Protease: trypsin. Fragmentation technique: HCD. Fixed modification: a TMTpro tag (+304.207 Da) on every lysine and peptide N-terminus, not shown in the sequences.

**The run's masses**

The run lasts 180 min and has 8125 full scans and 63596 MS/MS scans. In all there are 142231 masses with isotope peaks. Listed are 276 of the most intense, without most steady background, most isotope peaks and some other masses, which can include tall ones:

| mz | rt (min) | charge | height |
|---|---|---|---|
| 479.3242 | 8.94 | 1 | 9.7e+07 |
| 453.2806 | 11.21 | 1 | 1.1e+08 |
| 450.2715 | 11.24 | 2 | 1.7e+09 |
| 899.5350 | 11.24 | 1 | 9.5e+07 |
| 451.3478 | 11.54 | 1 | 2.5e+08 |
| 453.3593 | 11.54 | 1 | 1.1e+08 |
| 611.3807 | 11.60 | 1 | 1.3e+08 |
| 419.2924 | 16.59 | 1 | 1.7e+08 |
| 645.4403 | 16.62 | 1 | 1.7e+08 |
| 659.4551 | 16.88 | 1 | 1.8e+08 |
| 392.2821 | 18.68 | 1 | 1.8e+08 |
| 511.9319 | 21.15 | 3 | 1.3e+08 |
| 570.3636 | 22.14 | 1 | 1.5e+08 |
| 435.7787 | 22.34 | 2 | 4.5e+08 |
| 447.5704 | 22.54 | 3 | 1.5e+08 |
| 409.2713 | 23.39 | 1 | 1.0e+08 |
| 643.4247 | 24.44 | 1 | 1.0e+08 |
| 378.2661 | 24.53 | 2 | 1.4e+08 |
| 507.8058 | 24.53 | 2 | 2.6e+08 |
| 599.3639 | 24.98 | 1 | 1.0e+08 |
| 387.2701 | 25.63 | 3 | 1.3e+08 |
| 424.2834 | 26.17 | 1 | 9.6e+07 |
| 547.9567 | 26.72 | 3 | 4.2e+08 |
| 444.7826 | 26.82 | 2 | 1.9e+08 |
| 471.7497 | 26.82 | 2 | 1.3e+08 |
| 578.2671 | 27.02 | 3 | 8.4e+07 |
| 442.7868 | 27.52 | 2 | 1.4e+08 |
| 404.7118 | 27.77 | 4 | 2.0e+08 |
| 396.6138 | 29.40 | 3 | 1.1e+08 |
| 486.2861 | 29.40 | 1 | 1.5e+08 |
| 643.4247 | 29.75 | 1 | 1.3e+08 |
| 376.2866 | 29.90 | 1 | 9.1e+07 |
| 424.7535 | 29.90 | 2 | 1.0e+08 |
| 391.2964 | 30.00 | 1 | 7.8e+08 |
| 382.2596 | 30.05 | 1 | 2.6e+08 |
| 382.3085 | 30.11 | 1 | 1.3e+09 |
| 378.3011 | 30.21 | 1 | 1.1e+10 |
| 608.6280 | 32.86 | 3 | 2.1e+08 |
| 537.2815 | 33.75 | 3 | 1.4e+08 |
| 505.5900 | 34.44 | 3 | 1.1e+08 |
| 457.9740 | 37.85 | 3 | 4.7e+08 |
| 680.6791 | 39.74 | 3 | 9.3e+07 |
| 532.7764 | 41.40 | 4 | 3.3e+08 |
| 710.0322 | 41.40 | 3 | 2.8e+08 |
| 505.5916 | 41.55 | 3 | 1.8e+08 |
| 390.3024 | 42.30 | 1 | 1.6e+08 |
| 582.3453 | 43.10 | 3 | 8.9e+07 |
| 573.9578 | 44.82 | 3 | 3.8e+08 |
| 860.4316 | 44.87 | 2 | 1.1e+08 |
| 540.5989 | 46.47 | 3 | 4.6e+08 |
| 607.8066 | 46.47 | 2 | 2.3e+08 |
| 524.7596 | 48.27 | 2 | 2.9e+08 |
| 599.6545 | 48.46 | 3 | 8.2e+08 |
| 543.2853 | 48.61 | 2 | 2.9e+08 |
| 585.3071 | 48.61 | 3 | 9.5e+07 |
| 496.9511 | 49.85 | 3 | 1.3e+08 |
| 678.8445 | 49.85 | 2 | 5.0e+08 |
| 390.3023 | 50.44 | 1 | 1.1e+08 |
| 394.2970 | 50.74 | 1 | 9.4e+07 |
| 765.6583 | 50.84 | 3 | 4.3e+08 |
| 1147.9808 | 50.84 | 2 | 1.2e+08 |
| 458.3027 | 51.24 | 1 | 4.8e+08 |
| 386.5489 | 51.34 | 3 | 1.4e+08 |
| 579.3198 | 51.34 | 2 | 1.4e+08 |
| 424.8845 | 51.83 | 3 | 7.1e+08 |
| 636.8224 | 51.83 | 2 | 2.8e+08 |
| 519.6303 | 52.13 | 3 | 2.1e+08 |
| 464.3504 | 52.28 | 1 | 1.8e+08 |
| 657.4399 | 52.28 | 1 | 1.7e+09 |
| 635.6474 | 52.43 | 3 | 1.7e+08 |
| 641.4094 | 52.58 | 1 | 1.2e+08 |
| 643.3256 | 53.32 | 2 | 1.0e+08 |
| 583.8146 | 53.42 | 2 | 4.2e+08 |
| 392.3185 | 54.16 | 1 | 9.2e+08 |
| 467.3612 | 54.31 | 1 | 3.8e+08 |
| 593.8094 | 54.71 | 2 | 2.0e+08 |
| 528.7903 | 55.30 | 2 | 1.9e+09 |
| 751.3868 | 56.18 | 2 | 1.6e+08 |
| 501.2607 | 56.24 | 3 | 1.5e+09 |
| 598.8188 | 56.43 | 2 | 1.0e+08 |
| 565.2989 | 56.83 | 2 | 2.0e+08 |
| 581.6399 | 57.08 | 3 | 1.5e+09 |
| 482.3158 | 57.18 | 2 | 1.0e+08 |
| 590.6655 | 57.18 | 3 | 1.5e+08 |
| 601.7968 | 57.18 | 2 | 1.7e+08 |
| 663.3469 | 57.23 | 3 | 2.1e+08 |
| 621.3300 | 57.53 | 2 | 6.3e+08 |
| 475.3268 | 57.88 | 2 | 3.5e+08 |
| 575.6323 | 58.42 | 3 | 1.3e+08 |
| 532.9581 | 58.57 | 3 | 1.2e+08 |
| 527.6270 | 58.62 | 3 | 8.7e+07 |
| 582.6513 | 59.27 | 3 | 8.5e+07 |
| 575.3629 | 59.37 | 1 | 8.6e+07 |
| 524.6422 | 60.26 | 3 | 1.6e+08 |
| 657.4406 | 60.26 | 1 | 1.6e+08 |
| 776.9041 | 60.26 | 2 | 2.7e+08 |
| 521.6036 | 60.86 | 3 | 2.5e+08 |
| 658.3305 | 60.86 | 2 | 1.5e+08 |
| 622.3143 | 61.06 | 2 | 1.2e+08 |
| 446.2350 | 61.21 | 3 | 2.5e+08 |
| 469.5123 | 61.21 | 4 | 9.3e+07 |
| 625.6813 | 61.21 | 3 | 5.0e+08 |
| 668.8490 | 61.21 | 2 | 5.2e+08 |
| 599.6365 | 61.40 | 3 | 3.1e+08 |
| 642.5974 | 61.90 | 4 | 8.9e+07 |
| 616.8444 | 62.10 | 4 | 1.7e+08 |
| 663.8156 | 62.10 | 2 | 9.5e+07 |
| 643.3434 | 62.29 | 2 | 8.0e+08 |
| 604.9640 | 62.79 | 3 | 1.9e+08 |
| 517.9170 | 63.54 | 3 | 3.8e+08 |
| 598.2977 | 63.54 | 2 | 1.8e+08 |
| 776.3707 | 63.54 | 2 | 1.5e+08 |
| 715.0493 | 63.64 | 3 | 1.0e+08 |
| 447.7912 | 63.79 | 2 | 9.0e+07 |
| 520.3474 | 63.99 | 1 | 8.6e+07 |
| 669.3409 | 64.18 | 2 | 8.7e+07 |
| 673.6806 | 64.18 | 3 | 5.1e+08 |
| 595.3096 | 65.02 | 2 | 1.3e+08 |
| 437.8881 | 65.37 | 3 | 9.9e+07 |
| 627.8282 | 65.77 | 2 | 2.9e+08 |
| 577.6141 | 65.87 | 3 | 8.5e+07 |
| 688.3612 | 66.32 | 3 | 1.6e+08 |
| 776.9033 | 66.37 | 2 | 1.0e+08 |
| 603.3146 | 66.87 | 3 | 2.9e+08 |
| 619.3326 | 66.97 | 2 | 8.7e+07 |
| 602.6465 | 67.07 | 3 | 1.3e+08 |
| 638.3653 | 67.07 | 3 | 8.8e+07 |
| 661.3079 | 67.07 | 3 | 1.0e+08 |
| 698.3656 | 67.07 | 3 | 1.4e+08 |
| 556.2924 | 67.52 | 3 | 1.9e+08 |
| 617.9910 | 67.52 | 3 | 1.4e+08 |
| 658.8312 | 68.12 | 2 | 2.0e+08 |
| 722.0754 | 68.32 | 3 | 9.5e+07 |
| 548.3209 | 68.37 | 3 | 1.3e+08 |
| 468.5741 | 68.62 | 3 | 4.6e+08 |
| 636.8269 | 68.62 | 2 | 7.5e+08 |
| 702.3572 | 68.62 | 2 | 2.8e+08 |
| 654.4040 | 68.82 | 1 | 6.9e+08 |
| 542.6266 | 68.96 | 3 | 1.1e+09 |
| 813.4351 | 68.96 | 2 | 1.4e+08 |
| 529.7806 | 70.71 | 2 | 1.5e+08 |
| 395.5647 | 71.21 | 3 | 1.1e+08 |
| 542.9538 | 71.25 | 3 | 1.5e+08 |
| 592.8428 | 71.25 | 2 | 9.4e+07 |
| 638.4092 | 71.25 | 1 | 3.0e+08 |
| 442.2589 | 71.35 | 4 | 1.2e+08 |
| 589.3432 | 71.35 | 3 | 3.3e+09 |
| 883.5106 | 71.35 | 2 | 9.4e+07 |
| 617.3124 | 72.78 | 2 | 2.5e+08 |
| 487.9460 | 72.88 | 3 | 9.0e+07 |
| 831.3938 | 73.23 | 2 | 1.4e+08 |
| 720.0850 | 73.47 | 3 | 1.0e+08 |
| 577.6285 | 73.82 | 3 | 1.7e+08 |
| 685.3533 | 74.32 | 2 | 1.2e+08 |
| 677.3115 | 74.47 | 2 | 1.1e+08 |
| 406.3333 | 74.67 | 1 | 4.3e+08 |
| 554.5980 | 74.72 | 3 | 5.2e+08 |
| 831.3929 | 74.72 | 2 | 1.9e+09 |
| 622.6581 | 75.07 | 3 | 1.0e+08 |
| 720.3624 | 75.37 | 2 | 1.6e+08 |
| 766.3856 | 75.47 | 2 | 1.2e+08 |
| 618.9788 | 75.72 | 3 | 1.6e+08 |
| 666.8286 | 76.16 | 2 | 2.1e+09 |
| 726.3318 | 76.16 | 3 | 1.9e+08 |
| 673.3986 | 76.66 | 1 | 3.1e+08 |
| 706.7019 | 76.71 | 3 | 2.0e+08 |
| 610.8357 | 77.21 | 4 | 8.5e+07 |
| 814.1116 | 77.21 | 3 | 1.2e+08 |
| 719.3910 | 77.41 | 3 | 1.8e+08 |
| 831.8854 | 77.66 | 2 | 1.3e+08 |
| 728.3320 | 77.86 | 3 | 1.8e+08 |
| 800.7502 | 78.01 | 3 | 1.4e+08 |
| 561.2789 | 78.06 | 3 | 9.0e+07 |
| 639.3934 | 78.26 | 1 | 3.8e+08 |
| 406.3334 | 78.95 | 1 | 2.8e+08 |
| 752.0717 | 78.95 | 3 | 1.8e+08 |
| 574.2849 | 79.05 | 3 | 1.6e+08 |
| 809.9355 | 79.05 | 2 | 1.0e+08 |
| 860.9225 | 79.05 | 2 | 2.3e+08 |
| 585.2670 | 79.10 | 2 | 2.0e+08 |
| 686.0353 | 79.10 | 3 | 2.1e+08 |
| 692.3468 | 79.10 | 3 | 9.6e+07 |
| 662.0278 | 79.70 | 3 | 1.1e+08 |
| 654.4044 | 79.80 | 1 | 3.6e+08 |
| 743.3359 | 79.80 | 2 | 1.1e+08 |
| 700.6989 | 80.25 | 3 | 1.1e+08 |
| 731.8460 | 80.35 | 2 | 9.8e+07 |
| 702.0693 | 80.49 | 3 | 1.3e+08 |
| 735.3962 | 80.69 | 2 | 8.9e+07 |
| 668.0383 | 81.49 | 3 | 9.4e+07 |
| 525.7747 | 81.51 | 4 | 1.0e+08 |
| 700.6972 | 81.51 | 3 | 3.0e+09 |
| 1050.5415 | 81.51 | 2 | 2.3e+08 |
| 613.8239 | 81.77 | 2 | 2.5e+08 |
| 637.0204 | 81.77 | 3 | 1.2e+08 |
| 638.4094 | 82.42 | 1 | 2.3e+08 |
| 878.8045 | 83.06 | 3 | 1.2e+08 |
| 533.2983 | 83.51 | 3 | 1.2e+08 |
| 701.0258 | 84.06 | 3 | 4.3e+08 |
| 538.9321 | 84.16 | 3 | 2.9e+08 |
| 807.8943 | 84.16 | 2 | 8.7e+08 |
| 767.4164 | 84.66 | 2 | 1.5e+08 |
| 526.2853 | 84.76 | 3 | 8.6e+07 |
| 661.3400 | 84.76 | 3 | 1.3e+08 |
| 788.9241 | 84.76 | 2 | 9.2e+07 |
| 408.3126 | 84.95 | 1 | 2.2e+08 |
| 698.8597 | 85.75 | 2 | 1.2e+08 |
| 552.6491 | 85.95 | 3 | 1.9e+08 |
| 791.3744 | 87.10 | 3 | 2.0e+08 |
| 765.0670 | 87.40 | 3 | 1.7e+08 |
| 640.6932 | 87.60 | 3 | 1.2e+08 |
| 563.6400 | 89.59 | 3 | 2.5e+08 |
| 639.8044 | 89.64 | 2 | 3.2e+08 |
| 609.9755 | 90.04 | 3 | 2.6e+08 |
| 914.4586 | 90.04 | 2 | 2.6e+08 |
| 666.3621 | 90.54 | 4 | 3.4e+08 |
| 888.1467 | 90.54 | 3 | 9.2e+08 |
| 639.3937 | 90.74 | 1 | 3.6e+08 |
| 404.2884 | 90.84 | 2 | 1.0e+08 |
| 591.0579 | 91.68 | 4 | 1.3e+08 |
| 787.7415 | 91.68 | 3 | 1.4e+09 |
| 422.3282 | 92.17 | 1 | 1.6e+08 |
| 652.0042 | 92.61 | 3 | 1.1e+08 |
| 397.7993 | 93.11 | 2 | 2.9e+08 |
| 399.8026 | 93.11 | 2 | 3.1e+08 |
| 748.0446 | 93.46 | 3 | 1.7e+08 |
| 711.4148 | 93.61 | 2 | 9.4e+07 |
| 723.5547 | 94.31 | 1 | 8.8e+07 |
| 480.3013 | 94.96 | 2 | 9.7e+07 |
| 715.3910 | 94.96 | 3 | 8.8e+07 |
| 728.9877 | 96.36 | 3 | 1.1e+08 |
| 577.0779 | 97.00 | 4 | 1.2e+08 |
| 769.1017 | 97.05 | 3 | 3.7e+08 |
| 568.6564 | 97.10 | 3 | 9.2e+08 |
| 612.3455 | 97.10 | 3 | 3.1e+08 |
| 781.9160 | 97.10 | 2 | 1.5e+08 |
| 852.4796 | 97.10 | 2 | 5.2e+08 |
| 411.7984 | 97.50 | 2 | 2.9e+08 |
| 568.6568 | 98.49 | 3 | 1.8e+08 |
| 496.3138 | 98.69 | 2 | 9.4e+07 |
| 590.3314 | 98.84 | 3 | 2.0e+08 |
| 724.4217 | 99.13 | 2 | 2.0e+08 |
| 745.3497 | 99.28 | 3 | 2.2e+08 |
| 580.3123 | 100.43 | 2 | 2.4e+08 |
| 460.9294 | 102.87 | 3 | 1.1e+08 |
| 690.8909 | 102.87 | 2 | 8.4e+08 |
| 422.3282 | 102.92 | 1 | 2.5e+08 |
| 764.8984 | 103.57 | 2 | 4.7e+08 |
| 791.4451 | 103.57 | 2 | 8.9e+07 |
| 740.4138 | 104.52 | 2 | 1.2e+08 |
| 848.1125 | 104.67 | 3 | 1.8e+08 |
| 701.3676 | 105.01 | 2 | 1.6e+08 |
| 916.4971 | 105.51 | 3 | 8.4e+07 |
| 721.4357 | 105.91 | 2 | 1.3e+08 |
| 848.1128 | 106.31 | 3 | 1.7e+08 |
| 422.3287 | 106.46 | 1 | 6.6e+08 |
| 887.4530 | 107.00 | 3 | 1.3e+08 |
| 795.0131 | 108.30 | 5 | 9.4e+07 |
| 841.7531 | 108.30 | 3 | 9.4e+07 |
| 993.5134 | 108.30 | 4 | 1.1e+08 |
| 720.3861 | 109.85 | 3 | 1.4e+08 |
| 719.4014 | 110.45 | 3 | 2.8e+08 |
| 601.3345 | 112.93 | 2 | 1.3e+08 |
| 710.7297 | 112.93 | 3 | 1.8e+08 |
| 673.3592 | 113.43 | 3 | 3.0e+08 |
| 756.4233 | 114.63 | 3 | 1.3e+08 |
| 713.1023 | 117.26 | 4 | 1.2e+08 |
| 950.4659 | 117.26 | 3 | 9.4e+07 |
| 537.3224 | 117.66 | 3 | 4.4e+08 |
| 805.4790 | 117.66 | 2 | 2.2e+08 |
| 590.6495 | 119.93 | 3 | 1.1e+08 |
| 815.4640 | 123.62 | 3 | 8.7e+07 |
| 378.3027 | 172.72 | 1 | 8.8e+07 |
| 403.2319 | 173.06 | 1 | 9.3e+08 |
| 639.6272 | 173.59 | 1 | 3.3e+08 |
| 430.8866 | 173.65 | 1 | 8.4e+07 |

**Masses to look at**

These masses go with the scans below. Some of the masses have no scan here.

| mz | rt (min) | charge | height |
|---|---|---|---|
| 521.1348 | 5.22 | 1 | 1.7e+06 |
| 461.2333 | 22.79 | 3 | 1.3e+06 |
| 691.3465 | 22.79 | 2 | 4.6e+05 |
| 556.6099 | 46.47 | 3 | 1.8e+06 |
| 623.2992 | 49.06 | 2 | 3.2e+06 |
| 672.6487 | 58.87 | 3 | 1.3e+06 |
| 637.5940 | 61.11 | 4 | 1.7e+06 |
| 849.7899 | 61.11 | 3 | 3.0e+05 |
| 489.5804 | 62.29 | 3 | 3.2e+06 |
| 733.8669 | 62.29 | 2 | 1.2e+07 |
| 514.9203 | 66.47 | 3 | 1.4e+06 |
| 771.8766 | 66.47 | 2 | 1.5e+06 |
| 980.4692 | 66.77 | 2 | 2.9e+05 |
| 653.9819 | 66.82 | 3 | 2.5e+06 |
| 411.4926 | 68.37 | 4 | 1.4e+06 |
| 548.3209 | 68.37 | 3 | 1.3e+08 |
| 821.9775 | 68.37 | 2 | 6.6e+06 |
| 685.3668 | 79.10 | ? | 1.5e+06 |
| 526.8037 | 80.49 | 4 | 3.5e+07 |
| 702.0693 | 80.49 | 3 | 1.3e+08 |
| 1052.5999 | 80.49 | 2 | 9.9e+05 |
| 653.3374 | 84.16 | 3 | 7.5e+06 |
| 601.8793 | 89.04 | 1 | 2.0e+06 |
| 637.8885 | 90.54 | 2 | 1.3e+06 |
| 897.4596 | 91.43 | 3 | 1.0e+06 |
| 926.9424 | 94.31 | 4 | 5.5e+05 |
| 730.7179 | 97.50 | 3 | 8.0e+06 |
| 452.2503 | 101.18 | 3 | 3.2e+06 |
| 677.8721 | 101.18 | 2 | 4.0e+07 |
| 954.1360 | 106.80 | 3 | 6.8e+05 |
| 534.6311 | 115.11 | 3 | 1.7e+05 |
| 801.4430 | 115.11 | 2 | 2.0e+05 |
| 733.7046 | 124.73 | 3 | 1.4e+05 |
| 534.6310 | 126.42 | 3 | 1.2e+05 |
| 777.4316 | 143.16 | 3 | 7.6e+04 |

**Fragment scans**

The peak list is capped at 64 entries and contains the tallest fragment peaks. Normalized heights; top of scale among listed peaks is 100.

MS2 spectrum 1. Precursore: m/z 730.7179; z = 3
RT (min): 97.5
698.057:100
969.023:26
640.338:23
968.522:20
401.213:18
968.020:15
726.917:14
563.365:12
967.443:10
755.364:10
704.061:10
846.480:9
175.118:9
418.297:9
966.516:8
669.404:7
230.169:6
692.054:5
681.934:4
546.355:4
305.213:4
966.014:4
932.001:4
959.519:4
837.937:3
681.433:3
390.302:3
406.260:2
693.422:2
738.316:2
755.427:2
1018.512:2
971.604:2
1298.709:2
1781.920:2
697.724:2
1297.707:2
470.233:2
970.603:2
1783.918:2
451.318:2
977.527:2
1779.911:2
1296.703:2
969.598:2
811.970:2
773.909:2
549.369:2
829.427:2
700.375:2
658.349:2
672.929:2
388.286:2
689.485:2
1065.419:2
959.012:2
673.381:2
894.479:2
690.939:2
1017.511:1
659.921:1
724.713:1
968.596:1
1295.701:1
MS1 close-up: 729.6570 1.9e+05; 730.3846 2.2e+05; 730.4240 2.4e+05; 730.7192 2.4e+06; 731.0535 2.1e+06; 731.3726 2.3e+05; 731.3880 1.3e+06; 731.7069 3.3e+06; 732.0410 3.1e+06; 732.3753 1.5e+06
Annotation: 175.118: y1, 305.213: intact tag, 390.302: a1, 401.213: y3, 418.297: b1, 470.233: y4-H3PO4, 546.355: b2, 563.365: b4++, 640.338: y6-H3PO4, 669.404: b6++, 693.422: b3, 698.057: precursor-H3PO4+++, 700.375: y10-H3PO4++, 724.713: precursor-H2O+++, 726.917: b7++, 738.316: y6, 755.364: y7-H3PO4, 755.427: b8++, 773.909: y11-H3PO4++, 811.970: b9++, 837.937: y12-H3PO4++, 846.480: b10-H3PO4++, 959.519: b12-H3PO4++, 967.443: y9-H3PO4, 1065.419: y9
Top candidate: IQFKPDDGIS(+79.97)PER
Certainty: 99%

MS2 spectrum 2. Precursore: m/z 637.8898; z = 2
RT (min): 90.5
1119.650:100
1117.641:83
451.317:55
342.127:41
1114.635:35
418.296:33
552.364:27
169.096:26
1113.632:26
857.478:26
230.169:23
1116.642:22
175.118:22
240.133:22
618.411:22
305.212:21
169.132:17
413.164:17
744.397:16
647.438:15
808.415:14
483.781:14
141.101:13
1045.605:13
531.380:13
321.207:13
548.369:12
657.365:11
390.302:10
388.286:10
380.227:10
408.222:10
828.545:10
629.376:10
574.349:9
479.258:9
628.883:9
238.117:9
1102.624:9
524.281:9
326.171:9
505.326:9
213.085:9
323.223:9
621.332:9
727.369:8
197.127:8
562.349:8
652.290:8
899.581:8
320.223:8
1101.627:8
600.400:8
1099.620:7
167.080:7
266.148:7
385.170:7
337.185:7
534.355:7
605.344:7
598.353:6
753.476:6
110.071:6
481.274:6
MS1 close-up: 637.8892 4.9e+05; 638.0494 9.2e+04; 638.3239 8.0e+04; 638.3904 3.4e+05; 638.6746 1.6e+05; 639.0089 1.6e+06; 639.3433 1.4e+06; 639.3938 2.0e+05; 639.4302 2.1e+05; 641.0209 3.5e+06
Annotation: 175.118: y1, 305.212: intact tag, 390.302: a1, 418.296: b1, 531.380: b2, 600.400: b3-H2O, 618.411: b3, 628.883: precursor-H2O++, 629.376: precursor-NH3++, 657.365: y6, 727.369: y7-NH3, 744.397: y7, 828.545: b5, 857.478: y8, 899.581: b6
Top candidate: LLSPIASNR
Certainty: 99%

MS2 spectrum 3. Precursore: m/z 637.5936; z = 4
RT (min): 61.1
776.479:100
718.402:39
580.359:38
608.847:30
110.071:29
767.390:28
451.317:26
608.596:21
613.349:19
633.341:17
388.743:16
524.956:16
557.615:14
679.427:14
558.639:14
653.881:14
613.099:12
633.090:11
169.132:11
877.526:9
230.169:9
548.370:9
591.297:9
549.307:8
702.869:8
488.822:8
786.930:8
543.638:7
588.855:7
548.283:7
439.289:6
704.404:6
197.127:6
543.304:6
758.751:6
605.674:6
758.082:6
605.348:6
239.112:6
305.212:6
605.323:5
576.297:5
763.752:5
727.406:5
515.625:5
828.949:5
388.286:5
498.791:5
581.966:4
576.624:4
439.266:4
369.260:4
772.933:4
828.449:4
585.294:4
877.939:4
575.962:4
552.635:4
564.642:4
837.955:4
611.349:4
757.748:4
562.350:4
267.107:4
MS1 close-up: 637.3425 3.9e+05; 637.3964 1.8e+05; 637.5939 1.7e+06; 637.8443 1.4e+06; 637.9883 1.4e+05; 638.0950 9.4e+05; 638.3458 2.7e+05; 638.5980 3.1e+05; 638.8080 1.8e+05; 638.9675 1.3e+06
Annotation: 110.071: imm. H, 169.132: int PV-CO, 197.127: int PV, 239.112: int HT, 267.107: int EH, 305.212: intact tag, 369.260: b1++, 388.743: y4++, 439.266: y5++, 439.289: b3-H3PO4++, 451.317: y1, 488.822: b4-H3PO4++, 498.791: y6-H2O++, 557.615: b9+++, 562.350: y2-H2O, 580.359: y2, 591.297: b10+++, 613.099: precursor-H3PO4++++, 613.349: precursor-H3PO4++++ M+1, 633.090: precursor-H2O++++, 633.341: precursor-NH3++++, 653.881: b7-H3PO4++, 679.427: y3, 702.869: b7++, 718.402: b8-H3PO4++, 767.390: b8++, 776.479: y4, 786.930: b9-H3PO4++, 877.526: y5
Top candidate: KAS(+79.97)VSNEEHTPVEK
Certainty: 95%

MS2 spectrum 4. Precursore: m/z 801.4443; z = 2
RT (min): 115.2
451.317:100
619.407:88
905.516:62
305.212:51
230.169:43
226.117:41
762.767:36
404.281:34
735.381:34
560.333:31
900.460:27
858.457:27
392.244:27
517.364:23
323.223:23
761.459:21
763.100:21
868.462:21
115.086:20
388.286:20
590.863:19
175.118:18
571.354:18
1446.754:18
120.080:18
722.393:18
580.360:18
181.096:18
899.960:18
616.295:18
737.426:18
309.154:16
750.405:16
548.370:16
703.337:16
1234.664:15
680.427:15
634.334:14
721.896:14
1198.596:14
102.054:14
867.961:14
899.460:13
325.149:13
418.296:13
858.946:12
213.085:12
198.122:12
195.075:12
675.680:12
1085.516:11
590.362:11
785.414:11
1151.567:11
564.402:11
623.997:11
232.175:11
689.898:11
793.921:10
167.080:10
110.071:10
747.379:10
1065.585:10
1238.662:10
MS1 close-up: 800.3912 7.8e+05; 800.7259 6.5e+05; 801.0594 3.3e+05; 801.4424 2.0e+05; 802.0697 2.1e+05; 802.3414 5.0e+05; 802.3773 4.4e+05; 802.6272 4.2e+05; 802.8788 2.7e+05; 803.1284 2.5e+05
Annotation: 102.054: imm. E, 305.212: intact tag, 404.281: b1, 451.317: y1, 517.364: b2, 580.360: y2, 680.427: b3, 1085.516: y5, 1151.567: b6, 1198.596: y6
Top candidate: VLYY(+79.97)VEK
Certainty: 95%

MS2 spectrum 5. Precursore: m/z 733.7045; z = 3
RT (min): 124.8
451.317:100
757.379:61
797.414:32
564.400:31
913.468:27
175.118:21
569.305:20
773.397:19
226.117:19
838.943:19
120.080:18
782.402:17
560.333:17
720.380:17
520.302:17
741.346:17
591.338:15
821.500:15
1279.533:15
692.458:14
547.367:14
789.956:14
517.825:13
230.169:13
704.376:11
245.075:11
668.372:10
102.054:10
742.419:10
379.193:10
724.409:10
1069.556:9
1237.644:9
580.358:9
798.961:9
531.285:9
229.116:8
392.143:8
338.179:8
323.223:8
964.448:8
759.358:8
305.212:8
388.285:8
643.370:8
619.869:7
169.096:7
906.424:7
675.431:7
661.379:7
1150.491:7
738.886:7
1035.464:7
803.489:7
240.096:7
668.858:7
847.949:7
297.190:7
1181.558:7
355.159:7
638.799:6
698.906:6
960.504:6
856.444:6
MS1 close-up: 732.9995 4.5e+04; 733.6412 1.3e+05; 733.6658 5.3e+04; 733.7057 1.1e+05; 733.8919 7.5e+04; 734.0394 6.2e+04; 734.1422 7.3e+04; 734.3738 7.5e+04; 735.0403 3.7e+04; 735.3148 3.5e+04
Annotation: 102.054: imm. E, 120.080: imm. F, 305.212: intact tag, 392.143: int FED, 451.317: y1, 560.333: b3-H3PO4, 564.400: y2, 661.379: b4-H3PO4, 675.431: y3-NH3, 692.458: y3, 741.346: b4-H2O, 759.358: b4, 803.489: y4-H2O, 821.500: y4, 906.424: b5, 1035.464: b6, 1150.491: b7, 1181.558: b8-H3PO4, 1279.533: b8
Top candidate: SS(+79.97)VTFEDEVEQIK
Certainty: 75%
Next best: S(+79.97)SVTFEDEVEQIK, probability 25%
Same sequence; the site is what is uncertain.

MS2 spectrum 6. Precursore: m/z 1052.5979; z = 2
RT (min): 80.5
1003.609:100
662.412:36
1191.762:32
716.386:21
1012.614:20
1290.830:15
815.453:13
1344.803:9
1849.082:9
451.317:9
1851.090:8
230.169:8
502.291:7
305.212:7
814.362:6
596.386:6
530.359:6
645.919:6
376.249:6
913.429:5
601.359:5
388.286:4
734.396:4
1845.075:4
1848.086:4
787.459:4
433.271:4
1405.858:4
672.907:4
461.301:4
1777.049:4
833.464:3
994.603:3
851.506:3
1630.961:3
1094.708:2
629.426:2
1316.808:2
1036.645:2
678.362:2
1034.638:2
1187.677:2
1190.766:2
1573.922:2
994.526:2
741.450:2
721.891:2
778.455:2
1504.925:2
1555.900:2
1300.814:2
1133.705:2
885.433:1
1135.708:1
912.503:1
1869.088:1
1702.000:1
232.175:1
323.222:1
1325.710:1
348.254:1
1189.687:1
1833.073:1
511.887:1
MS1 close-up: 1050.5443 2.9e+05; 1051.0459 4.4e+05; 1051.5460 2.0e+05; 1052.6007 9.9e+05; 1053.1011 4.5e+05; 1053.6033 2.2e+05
Annotation: 305.212: intact tag, 348.254: a1, 376.249: b1, 433.271: b2, 451.317: y1, 502.291: b3-H3PO4, 530.359: int PK, 596.386: y5++, 601.359: b4-H3PO4, 629.426: int VPK, 645.919: y6++, 662.412: y3, 672.907: b8-H3PO4++, 716.386: b5-H3PO4, 721.891: b8++, 741.450: int PKPN, 778.455: b10-H3PO4++, 814.362: b5, 815.453: b6-H3PO4, 885.433: a6, 912.503: b7-H3PO4, 913.429: b6, 1003.609: precursor-H3PO4++, 1094.708: y4, 1191.762: y5, 1290.830: y6, 1344.803: b8-H3PO4, 1405.858: y7, 1504.925: y8, 1555.900: b10-H3PO4, 1630.961: y10-H3PO4
Top candidate: AGS(+79.97)VDVPKPNK
Certainty: 99%

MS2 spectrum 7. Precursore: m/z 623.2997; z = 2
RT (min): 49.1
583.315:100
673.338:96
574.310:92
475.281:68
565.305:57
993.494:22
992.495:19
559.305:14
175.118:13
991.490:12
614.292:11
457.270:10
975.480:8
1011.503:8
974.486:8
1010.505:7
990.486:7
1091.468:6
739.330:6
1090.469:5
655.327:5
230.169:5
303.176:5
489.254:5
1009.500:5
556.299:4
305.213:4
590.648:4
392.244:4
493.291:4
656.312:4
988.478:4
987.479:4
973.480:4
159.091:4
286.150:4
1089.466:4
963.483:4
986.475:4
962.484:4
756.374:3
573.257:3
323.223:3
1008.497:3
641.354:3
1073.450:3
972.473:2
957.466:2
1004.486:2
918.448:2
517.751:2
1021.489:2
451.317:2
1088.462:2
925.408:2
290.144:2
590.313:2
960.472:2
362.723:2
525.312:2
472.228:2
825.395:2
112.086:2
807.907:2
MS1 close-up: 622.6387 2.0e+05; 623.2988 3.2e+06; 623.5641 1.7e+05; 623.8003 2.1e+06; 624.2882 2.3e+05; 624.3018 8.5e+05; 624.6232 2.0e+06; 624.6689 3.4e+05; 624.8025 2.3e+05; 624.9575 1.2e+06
Annotation: 112.086: imm. R-NH3, 159.091: imm. W, 175.118: y1, 286.150: y2-NH3, 303.176: y2, 305.213: intact tag, 392.244: b1, 472.228: y3-NH3, 475.281: b2-H3PO4, 489.254: y3, 573.257: b2, 574.310: precursor-H3PO4++, 614.292: precursor-H2O++, 655.327: y5-H2O, 656.312: y5-NH3, 673.338: y5, 739.330: b4-H2O, 756.374: y6-H3PO4, 925.408: b5-H2O
Top candidate: ST(+79.97)PSWQR
Certainty: 99%

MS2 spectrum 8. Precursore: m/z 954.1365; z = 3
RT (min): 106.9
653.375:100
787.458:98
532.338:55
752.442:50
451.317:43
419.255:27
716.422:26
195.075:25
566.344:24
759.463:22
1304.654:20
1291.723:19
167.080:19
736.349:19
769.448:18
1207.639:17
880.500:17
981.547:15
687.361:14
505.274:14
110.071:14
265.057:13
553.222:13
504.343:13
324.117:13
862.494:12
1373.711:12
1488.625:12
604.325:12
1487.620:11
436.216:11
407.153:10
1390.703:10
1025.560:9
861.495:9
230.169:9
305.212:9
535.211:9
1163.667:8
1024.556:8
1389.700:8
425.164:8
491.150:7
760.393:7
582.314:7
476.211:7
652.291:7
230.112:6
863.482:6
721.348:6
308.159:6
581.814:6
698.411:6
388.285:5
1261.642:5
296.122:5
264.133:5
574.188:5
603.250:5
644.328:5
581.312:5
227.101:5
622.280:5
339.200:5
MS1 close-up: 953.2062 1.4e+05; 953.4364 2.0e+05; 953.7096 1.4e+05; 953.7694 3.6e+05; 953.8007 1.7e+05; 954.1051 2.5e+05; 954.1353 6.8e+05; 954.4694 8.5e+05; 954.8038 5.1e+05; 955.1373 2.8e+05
Annotation: 227.101: int PE, 230.112: int TQ, 265.057: int PS(+79.97), 305.212: intact tag, 339.200: int PLQ, 419.255: b1, 451.317: y1, 491.150: int PS(+79.97)PE, 504.343: a2, 532.338: b2, 566.344: y2, 603.250: int PS(+79.97)PLQ, 604.325: y8++, 653.375: y3, 687.361: y10-H3PO4++, 698.411: b4-H2O, 716.422: b4, 736.349: y10++, 752.442: y4, 759.463: a5, 769.448: b5-H2O, 787.458: b5, 862.494: y5-H2O, 863.482: y5-NH3, 880.500: y5, 981.547: y6, 1163.667: b9-H3PO4, 1207.639: y8, 1261.642: b9, 1291.723: b10-H3PO4, 1373.711: y10-H3PO4, 1389.700: b10, 1390.703: b10 M+1
Top candidate: NLPSAPS(+79.97)PLQPS(+79.97)PETQVSDK
Certainty: 98%

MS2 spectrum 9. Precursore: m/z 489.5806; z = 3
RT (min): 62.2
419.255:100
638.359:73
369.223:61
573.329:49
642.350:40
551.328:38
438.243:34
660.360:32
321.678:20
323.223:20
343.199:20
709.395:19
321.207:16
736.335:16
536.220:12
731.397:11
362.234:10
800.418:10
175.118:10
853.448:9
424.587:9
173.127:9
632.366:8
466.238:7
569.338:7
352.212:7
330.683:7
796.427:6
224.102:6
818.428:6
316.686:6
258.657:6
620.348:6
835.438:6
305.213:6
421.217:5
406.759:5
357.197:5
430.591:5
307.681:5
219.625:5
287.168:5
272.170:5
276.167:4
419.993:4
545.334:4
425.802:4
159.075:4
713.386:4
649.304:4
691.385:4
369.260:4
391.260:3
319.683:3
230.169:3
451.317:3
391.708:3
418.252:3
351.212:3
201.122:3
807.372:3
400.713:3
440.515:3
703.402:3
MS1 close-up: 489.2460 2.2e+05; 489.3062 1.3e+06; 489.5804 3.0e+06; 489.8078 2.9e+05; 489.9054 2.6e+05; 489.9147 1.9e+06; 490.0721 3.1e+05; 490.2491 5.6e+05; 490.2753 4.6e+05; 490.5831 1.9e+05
Annotation: 159.075: int SA, 173.127: int SL-CO, 175.118: y1, 201.122: int SL, 219.625: y4-H3PO4++, 272.170: y2, 276.167: y5-H3PO4++, 305.213: intact tag, 319.683: y6-H3PO4++, 351.212: y3-H2O, 362.234: b1, 369.223: y3, 391.260: a2, 419.255: b2, 438.243: y4-H3PO4, 536.220: y4, 545.334: a4, 551.328: y5-H3PO4, 573.329: b4, 632.366: a5, 638.359: y6-H3PO4, 642.350: b5-H2O, 649.304: y5, 660.360: b5, 703.402: a6, 709.395: y7-H3PO4, 713.386: b6-H2O, 731.397: b6, 736.335: y6, 796.427: y8-H3PO4, 800.418: b7-H2O, 807.372: y7, 818.428: b7, 853.448: y9-H3PO4
Top candidate: GGPGSASLS(+79.97)PPR
Certainty: 99%

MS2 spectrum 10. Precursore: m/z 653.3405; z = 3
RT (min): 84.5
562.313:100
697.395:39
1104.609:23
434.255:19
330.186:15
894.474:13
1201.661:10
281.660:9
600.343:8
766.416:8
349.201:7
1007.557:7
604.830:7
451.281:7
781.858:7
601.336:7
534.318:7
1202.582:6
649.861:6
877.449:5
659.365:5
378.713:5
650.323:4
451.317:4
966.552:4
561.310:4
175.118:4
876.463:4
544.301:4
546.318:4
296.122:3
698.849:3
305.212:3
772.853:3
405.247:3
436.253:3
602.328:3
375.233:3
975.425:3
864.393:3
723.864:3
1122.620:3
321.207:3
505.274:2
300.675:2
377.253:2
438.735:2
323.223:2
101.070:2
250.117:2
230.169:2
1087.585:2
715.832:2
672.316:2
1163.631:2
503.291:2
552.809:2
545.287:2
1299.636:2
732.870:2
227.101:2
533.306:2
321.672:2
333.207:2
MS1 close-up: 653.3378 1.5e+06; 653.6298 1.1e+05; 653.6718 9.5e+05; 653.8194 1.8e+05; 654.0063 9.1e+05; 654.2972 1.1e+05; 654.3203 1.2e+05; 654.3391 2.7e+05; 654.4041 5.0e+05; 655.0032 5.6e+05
Annotation: 101.070: imm. Q, 175.118: y1, 300.675: y5++, 305.212: intact tag, 349.201: y6++, 375.233: y3, 405.247: int PPPL, 434.255: b1, 436.253: int PPLQ, 503.291: y4, 533.306: int PPPLQ, 534.318: a2, 544.301: b2-H2O, 545.287: b2-NH3, 552.809: y10-H3PO4++, 562.313: b2, 600.343: y5, 601.336: y11-H3PO4++, 649.861: y12-H3PO4++, 650.323: y11++, 659.365: b3, 697.395: y6, 698.849: y12++, 766.416: y7-H3PO4, 864.393: y7, 894.474: y8-H3PO4, 966.552: b6, 975.425: y8-NH3, 1007.557: y9-H3PO4, 1104.609: y10-H3PO4, 1163.631: b8-H3PO4, 1201.661: y11-H3PO4, 1202.582: y10, 1299.636: y11
Top candidate: EQPPPLQS(+79.97)PPQSLR
Certainty: 99%

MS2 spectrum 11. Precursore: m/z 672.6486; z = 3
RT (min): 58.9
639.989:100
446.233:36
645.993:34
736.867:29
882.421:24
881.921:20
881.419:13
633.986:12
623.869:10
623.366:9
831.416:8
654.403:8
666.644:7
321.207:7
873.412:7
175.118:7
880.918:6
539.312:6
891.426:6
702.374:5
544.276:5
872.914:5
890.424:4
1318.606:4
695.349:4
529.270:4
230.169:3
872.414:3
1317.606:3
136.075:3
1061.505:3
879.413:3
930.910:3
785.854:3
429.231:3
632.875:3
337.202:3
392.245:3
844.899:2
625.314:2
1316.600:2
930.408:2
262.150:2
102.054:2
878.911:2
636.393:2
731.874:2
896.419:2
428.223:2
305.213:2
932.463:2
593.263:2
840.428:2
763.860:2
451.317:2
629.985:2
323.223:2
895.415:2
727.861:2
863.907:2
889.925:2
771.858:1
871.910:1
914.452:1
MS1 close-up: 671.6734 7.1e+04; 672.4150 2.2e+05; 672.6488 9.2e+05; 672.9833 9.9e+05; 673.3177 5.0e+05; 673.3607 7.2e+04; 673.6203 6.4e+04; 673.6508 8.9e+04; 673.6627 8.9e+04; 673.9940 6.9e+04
Annotation: 102.054: imm. E, 136.075: imm. Y, 175.118: y1, 262.150: y2, 305.213: intact tag, 392.245: b1, 428.223: y4-H2O, 429.231: y8-H3PO4++, 446.233: y4, 529.270: y5-H3PO4, 539.312: b2, 544.276: y10-H3PO4++, 593.263: y10++, 639.989: precursor-H3PO4+++, 666.644: precursor-H2O+++, 695.349: b9++, 702.374: b3, 736.867: b10-H3PO4++, 763.860: y13-H3PO4++, 785.854: b10++, 831.416: b4, 914.452: b5-H2O, 932.463: b5, 1061.505: b6
Top candidate: SFYETETART(+79.97)PSSR
Certainty: 98%

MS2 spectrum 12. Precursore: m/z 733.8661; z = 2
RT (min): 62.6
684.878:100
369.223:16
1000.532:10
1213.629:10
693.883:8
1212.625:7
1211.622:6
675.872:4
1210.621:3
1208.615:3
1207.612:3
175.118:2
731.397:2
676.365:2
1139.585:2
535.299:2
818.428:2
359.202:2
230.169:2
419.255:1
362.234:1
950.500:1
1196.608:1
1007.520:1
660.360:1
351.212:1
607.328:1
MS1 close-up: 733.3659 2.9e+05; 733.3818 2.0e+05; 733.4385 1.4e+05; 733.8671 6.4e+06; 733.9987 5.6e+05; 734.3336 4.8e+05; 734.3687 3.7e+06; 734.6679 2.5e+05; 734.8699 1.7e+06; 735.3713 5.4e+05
Same neutral mass as scan 9, at another charge and at about the same time. Recurring here: that scan's b1, b2, b5, b6, b7, y1 and y3.
Annotation: 175.118: y1, 351.212: y3-H2O, 362.234: b1, 369.223: y3, 419.255: b2, 660.360: b5, 684.878: precursor-H3PO4++, 731.397: b6, 818.428: b7, 950.500: y10-H3PO4, 1000.532: b9-H3PO4, 1007.520: y11-H3PO4
Top candidate: GGPGSASLS(+79.97)PPR
Certainty: 98%

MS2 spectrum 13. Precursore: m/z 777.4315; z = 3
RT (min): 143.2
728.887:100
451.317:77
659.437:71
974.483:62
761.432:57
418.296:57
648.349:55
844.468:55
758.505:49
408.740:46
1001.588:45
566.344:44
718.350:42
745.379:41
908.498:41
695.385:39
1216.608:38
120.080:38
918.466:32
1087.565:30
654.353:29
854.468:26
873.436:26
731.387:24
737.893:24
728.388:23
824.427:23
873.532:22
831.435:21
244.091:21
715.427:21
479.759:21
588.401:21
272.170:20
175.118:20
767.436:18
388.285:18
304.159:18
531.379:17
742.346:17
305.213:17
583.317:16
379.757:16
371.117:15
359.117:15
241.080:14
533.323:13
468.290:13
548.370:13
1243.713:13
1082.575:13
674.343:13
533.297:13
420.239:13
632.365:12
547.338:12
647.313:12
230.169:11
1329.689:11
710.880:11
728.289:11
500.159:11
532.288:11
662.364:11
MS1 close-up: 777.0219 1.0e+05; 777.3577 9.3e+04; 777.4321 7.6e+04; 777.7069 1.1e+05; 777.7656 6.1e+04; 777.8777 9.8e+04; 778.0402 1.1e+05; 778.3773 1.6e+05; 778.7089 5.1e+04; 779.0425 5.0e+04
Annotation: 175.118: y1, 304.159: y2, 305.213: intact tag, 418.296: b1, 531.379: b2, 588.401: b3, 659.437: b4, 674.343: y5, 745.379: y6, 758.505: b5, 873.436: y7, 873.532: b6, 974.483: y8, 1001.588: b7, 1087.565: y9, 1216.608: y10, 1243.713: b9, 1329.689: y11
Top candidate: IIGAVDQIQ(+0.98)LTQAQLEER
Certainty: 99%

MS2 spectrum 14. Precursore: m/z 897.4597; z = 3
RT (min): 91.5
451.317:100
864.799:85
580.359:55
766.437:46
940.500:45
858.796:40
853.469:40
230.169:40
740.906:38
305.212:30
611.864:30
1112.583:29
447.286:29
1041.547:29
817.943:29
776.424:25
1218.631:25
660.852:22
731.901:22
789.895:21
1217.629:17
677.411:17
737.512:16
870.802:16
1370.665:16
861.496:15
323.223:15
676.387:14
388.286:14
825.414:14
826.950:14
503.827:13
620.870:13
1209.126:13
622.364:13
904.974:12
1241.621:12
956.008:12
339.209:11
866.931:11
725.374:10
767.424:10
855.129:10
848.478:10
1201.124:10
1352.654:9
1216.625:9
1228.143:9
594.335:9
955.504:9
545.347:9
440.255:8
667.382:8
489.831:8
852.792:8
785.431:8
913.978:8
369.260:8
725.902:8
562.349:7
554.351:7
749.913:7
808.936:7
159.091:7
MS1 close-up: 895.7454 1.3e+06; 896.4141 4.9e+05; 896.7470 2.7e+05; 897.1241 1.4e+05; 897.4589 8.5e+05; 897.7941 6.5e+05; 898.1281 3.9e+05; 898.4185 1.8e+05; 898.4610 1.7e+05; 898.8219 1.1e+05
Annotation: 159.091: imm. W, 305.212: intact tag, 369.260: b1++, 447.286: b3-H3PO4++, 451.317: y1, 503.827: b4-H3PO4++, 554.351: b5-H3PO4++, 562.349: y2-H2O, 580.359: y2, 594.335: b5-H2O++, 611.864: b6-H3PO4++, 660.852: b6++, 676.387: b7-H3PO4++, 725.374: b7++, 737.512: b1, 740.906: b8-H3PO4++, 766.437: y3, 776.424: b9-H3PO4++, 789.895: b8++, 825.414: b9++, 826.950: b10-H3PO4++, 853.469: y4, 864.799: precursor-H3PO4+++, 866.931: b10-H2O++, 913.978: b12-H3PO4++, 940.500: y5, 1041.547: y6, 1112.583: y7, 1241.621: y8, 1352.654: y9-H2O, 1370.665: y9
Top candidate: KSS(+79.97)LTDEEATSSWEK
Certainty: 80%
Next best: KS(+79.97)SLTDEEATSSWEK, probability 15%
Same sequence; the site is what is uncertain.

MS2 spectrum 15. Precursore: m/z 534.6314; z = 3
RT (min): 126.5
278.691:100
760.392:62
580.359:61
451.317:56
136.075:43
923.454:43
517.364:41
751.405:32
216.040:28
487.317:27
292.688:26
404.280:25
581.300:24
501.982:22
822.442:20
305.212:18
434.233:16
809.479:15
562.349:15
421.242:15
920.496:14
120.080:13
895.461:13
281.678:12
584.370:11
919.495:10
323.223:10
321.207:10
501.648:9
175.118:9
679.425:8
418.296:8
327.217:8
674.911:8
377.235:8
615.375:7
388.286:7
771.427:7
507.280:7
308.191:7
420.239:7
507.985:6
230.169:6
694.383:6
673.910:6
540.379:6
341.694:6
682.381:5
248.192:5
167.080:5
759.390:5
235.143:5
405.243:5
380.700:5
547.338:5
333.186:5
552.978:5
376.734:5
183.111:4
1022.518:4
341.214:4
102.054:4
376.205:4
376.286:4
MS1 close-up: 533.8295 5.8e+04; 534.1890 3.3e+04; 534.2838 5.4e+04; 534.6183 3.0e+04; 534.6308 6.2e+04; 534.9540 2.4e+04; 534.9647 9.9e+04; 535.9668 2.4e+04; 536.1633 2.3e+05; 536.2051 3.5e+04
Same neutral mass as scan 4, in a different charge state, but 11 min later. A modification may sit on another residue here, which would move the fragments between the two sites. The peaks in common include scan 4's b1, b2, y1 and y2.
Annotation: 102.054: imm. E, 136.075: imm. Y, 216.040: imm. Y(ph), 281.678: y2-H2O++, 305.212: intact tag, 376.286: a1, 404.280: b1, 451.317: y1, 517.364: b2, 562.349: y2-H2O, 580.359: y2, 679.425: y3, 760.392: b3, 895.461: a4, 923.454: b4, 1022.518: b5
Top candidate: VLY(+79.97)YVEK
Certainty: 99%

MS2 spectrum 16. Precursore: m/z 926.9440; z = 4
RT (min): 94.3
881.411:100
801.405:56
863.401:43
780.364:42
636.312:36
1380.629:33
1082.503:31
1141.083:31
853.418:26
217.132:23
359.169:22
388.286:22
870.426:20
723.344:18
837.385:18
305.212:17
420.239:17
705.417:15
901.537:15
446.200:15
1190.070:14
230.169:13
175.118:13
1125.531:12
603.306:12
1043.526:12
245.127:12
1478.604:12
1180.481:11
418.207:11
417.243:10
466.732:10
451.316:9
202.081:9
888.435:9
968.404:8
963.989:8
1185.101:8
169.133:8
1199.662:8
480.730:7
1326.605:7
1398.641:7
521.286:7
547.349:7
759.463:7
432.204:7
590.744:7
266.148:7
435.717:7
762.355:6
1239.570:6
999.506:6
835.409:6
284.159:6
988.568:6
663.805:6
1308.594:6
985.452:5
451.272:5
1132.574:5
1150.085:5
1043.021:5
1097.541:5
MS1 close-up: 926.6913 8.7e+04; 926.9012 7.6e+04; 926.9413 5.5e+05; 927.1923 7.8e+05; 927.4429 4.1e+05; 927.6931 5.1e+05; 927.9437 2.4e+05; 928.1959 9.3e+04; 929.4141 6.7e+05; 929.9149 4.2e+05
Annotation: 175.118: y1, 202.081: int NS, 217.132: int PF-CO, 245.127: int PF, 266.148: int SPV-H2O, 284.159: int SPV, 305.212: intact tag, 359.169: int PFN, 417.243: y3, 420.239: b1, 435.717: y8-H3PO4++, 446.200: int PFNS, 521.286: b2, 547.349: int NK, 590.744: y10++, 603.306: y5, 636.312: b3, 705.417: int SANK, 723.344: b4, 762.355: b5-H2O, 780.364: b5, 801.405: y7, 853.418: a6, 863.401: b6-H2O, 870.426: y8-H3PO4, 881.411: b6, 901.537: int PVSANK, 963.989: y15-H3PO4++, 968.404: y8, 985.452: y9-H3PO4, 999.506: y16-H3PO4++, 1043.021: y17-H3PO4++, 1043.526: y17-H3PO4++ M+1, 1082.503: y10-H3PO4, 1097.541: a8, 1125.531: b8, 1141.083: y19-H3PO4++, 1180.481: y10, 1190.070: y19++, 1239.570: b9, 1308.594: b10-H2O, 1326.605: b10, 1380.629: y13-H3PO4, 1478.604: y13
Top candidate: DTDSGTPFNSPVSANKPSNPDS(+79.97)PTGEIER
Certainty: 99%

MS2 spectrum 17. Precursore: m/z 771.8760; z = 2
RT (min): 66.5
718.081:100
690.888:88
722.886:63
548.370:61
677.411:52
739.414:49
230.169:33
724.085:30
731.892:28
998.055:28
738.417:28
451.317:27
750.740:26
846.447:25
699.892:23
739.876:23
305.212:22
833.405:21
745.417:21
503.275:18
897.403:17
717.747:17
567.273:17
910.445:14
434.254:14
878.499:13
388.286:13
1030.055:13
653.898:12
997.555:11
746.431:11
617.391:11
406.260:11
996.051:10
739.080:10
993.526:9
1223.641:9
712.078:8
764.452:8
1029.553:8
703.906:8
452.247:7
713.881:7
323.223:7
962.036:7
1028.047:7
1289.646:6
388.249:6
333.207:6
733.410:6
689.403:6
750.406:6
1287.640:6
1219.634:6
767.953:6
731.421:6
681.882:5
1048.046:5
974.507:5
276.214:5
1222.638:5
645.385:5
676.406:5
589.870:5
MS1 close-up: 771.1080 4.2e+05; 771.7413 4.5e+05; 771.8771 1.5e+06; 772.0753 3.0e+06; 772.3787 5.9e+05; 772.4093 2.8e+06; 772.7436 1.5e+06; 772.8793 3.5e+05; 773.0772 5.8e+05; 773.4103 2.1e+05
Annotation: 305.212: intact tag, 451.317: y1, 452.247: b1, 503.275: b2-CH4SO, 548.370: y2, 567.273: b2, 617.391: y3-H3PO4, 722.886: precursor-H3PO4++, 739.876: precursor-CH4SO++, 764.452: y4-H3PO4, 878.499: y5-H3PO4, 897.403: b5-H3PO4, 993.526: y6-H3PO4
Top candidate: M(+15.99)DNFS(+79.97)PK
Certainty: 98%

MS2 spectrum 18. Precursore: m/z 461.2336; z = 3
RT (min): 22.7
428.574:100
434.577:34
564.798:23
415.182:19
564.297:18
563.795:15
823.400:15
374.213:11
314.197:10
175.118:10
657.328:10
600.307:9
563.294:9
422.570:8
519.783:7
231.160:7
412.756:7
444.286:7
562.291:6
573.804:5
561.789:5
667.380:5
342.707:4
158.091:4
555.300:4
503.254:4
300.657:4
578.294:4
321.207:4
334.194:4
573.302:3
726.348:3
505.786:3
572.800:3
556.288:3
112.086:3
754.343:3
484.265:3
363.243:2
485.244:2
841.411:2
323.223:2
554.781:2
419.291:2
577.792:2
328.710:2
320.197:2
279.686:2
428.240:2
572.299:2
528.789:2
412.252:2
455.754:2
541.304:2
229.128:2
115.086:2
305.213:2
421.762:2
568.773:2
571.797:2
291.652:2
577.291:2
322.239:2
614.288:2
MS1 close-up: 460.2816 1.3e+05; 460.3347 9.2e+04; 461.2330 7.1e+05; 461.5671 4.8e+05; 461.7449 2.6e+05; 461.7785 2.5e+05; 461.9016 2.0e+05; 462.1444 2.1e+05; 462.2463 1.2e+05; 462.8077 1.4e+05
Annotation: 112.086: imm. R-NH3, 158.091: y1-NH3, 175.118: y1, 229.128: y2-NH3, 231.160: b1++, 279.686: b2++, 291.652: y6-H2O++, 300.657: y6++, 305.213: intact tag, 314.197: b3-H3PO4++, 342.707: b4-H3PO4++, 374.213: y4, 428.574: precursor-H3PO4+++, 455.754: b6-H3PO4++, 484.265: b7-H3PO4++, 485.244: y5-H2O, 503.254: y5, 519.783: b8-H3PO4++, 555.300: b9-H3PO4++, 568.773: b8++, 600.307: y6, 657.328: y7, 726.348: y8-H3PO4, 823.400: y9-H3PO4
Top candidate: RPS(+79.97)GPEGAAR
Certainty: 99%

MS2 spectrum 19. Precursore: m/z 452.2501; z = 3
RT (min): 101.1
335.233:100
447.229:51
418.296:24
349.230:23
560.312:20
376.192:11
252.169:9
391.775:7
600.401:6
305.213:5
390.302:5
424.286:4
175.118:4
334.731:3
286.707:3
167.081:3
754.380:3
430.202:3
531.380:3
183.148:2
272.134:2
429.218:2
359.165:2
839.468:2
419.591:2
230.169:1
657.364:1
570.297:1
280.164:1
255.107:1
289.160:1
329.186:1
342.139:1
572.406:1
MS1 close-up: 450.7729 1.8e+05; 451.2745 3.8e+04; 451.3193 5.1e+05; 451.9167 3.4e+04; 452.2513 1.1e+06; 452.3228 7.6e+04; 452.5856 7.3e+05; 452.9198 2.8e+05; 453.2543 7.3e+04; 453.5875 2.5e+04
Relative to scan 2, the neutral mass is about 79.96 Da heavier. Recurring here: that scan's b1, b2, y1 and y6.
Annotation: 175.118: y1, 272.134: y2-NH3, 289.160: y2, 305.213: intact tag, 329.186: y6++, 359.165: y3-NH3, 376.192: y3, 390.302: a1, 418.296: b1, 419.591: precursor-H3PO4+++, 429.218: y4-H2O, 430.202: y4-NH3, 447.229: y4, 531.380: b2, 560.312: y5, 600.401: b3-H3PO4, 657.364: y6, 839.468: y8-H3PO4
Top candidate: LLS(+79.97)PIASNR
Certainty: 99%

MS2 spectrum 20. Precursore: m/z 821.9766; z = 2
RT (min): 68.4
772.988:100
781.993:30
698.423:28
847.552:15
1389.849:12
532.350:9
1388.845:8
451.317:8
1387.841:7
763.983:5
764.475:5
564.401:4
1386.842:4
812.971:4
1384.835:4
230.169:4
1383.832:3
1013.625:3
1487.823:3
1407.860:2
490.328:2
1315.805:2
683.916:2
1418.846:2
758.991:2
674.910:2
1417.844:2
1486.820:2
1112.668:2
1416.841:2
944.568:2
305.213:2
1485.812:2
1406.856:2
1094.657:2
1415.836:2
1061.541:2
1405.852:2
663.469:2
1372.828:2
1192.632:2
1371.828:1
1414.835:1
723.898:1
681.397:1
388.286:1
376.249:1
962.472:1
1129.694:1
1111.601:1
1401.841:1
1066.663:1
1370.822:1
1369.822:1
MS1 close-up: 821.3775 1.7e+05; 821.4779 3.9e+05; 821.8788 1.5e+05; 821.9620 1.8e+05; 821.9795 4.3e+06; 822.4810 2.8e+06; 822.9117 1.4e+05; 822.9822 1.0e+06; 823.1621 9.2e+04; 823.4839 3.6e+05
Annotation: 305.213: intact tag, 376.249: b1, 451.317: y1, 532.350: b2, 564.401: y2, 663.469: y3, 698.423: b4-H3PO4, 772.988: precursor-H3PO4++, 812.971: precursor-H2O++, 847.552: y5, 962.472: b6-H2O, 1013.625: y7-H3PO4, 1061.541: b7-H2O, 1094.657: b8-H3PO4, 1111.601: y7, 1192.632: b8
Top candidate: ARPS(+79.97)PSVIK
Certainty: 98%

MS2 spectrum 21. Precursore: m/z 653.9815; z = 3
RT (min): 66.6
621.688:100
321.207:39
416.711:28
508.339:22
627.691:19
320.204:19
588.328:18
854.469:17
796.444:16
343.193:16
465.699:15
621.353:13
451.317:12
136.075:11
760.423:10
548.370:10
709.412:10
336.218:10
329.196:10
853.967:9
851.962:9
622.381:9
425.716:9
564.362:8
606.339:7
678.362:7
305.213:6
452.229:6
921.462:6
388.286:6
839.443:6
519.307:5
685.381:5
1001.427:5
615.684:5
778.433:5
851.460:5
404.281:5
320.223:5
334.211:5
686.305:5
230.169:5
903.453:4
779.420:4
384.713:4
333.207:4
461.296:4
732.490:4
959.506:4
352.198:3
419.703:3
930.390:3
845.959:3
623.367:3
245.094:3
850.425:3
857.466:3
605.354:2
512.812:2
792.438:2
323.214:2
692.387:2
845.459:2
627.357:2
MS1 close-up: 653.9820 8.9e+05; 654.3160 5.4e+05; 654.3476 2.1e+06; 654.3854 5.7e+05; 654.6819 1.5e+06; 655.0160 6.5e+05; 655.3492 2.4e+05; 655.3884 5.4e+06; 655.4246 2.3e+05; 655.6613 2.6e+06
Annotation: 136.075: imm. Y, 305.213: intact tag, 404.281: b1, 451.317: y1, 508.339: y2, 519.307: b2, 588.328: b3-H3PO4, 605.354: y3-NH3, 622.381: y3, 685.381: b4-H3PO4, 686.305: b3, 692.387: y4-NH3, 709.412: y4, 778.433: y5-H2O, 779.420: y5-NH3, 796.444: y5, 903.453: b6-H3PO4, 930.390: b5, 959.506: y6, 1001.427: b6
Top candidate: VDS(+79.97)PM(+15.99)AYSSNGK
Certainty: 98%

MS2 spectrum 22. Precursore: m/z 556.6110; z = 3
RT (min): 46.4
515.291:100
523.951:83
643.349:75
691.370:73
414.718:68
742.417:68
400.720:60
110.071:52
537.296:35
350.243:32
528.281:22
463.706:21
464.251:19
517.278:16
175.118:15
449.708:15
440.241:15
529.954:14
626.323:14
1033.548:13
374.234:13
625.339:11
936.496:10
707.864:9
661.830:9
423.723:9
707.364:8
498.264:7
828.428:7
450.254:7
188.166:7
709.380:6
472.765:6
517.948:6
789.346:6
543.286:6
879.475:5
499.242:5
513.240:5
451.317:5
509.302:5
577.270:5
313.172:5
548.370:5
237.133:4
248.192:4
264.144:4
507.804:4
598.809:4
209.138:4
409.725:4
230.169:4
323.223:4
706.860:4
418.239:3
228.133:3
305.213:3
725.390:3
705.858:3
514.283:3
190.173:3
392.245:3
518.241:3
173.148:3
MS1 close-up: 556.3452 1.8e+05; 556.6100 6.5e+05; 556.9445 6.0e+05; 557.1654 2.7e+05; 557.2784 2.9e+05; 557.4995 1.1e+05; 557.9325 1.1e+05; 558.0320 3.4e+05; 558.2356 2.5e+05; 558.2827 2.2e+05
Annotation: 110.071: imm. H, 175.118: y1, 209.138: int HV-CO, 228.133: int VQ, 237.133: int HV, 305.213: intact tag, 313.172: y6-H2O++, 414.718: b5-H3PO4++, 418.239: y4, 440.241: y8++, 463.706: b5++, 464.251: b6-H3PO4++, 498.264: y5-NH3, 513.240: b6++, 515.291: y5, 517.278: y10++, 523.951: precursor-H3PO4+++, 528.281: b7-H3PO4++, 537.296: b2-H3PO4, 577.270: b7++, 598.809: y11++, 625.339: y6-H2O, 626.323: y6-NH3, 643.349: y6, 691.370: b4-H3PO4, 725.390: y7-NH3, 742.417: y7, 789.346: b4, 828.428: b5-H3PO4, 879.475: y8, 936.496: y9, 1033.548: y10
Top candidate: S(+79.97)YPGHVQPATAR
Certainty: 99%

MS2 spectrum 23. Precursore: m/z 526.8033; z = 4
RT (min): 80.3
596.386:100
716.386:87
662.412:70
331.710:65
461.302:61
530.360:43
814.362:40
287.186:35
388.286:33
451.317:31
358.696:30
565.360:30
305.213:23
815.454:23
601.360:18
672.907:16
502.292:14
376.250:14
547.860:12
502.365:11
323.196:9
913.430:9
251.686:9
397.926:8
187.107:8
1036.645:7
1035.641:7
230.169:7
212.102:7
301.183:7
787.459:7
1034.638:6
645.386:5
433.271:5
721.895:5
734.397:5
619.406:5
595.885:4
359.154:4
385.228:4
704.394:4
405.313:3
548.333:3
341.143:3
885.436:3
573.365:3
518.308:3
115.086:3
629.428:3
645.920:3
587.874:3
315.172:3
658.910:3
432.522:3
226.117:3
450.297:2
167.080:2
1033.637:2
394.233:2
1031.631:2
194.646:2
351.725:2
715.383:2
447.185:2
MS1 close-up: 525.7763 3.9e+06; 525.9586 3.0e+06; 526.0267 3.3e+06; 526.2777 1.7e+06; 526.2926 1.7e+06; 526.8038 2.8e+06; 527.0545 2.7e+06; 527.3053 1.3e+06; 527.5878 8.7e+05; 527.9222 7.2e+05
The same neutral mass as scan 6, in a different charge state and at about the same time. Recurring here: scan 6's b2, b5, b6, b8++, y1, y3, y5++ and y6++.
Annotation: 212.102: int PN, 305.213: intact tag, 323.196: y3-NH3++, 331.710: y3++, 376.250: b1, 397.926: y5+++, 433.271: b2, 451.317: y1, 502.292: b3-H3PO4, 502.365: int PK-CO, 530.360: int PK, 547.860: y4++, 548.333: y2-NH3, 565.360: y2, 587.874: y5-NH3++, 596.386: y5++, 601.360: b4-H3PO4, 629.428: int VPK, 645.386: y3-NH3, 645.920: y6++, 662.412: y3, 672.907: b8-H3PO4++, 716.386: b5-H3PO4, 721.895: b8++, 814.362: b5, 815.454: b6-H3PO4, 885.436: a6, 913.430: b6
Top candidate: AGS(+79.97)VDVPKPNK
Certainty: 99%

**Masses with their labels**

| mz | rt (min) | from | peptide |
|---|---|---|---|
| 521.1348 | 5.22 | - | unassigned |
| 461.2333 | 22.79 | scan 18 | RPS(+79.97)GPEGAAR |
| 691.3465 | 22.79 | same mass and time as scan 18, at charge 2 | RPS(+79.97)GPEGAAR |
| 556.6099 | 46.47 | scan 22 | S(+79.97)YPGHVQPATAR |
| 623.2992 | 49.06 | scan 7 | ST(+79.97)PSWQR |
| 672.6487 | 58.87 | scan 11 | SFYETETART(+79.97)PSSR |
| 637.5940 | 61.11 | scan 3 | KAS(+79.97)VSNEEHTPVEK |
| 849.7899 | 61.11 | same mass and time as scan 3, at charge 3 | KAS(+79.97)VSNEEHTPVEK |
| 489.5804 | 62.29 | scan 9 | GGPGSASLS(+79.97)PPR |
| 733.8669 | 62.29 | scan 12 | GGPGSASLS(+79.97)PPR |
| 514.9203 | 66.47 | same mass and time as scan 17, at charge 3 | M(+15.99)DNFS(+79.97)PK |
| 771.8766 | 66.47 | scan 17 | M(+15.99)DNFS(+79.97)PK |
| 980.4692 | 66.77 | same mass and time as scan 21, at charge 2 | VDS(+79.97)PM(+15.99)AYSSNGK |
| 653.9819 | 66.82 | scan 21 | VDS(+79.97)PM(+15.99)AYSSNGK |
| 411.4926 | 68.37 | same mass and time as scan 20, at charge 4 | ARPS(+79.97)PSVIK |
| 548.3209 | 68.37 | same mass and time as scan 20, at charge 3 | ARPS(+79.97)PSVIK |
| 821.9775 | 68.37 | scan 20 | ARPS(+79.97)PSVIK |
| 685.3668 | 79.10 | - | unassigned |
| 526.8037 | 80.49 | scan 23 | AGS(+79.97)VDVPKPNK |
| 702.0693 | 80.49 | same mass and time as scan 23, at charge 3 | AGS(+79.97)VDVPKPNK |
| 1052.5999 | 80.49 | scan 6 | AGS(+79.97)VDVPKPNK |
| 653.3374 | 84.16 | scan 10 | EQPPPLQS(+79.97)PPQSLR |
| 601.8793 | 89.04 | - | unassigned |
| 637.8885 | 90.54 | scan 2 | LLSPIASNR |
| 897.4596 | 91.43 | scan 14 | KSS(+79.97)LTDEEATSSWEK (site uncertain) |
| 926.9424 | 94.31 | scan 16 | DTDSGTPFNSPVSANKPSNPDS(+79.97)PTGEIER |
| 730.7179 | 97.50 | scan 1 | IQFKPDDGIS(+79.97)PER |
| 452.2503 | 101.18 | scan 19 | LLS(+79.97)PIASNR |
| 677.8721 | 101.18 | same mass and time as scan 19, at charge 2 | LLS(+79.97)PIASNR |
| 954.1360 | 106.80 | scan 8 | NLPSAPS(+79.97)PLQPS(+79.97)PETQVSDK |
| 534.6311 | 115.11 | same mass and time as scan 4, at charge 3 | VLYY(+79.97)VEK |
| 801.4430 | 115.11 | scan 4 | VLYY(+79.97)VEK |
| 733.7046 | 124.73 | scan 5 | SS(+79.97)VTFEDEVEQIK (site uncertain) |
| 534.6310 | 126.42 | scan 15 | VLY(+79.97)YVEK |
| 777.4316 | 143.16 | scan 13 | IIGAVDQIQ(+0.98)LTQAQLEER |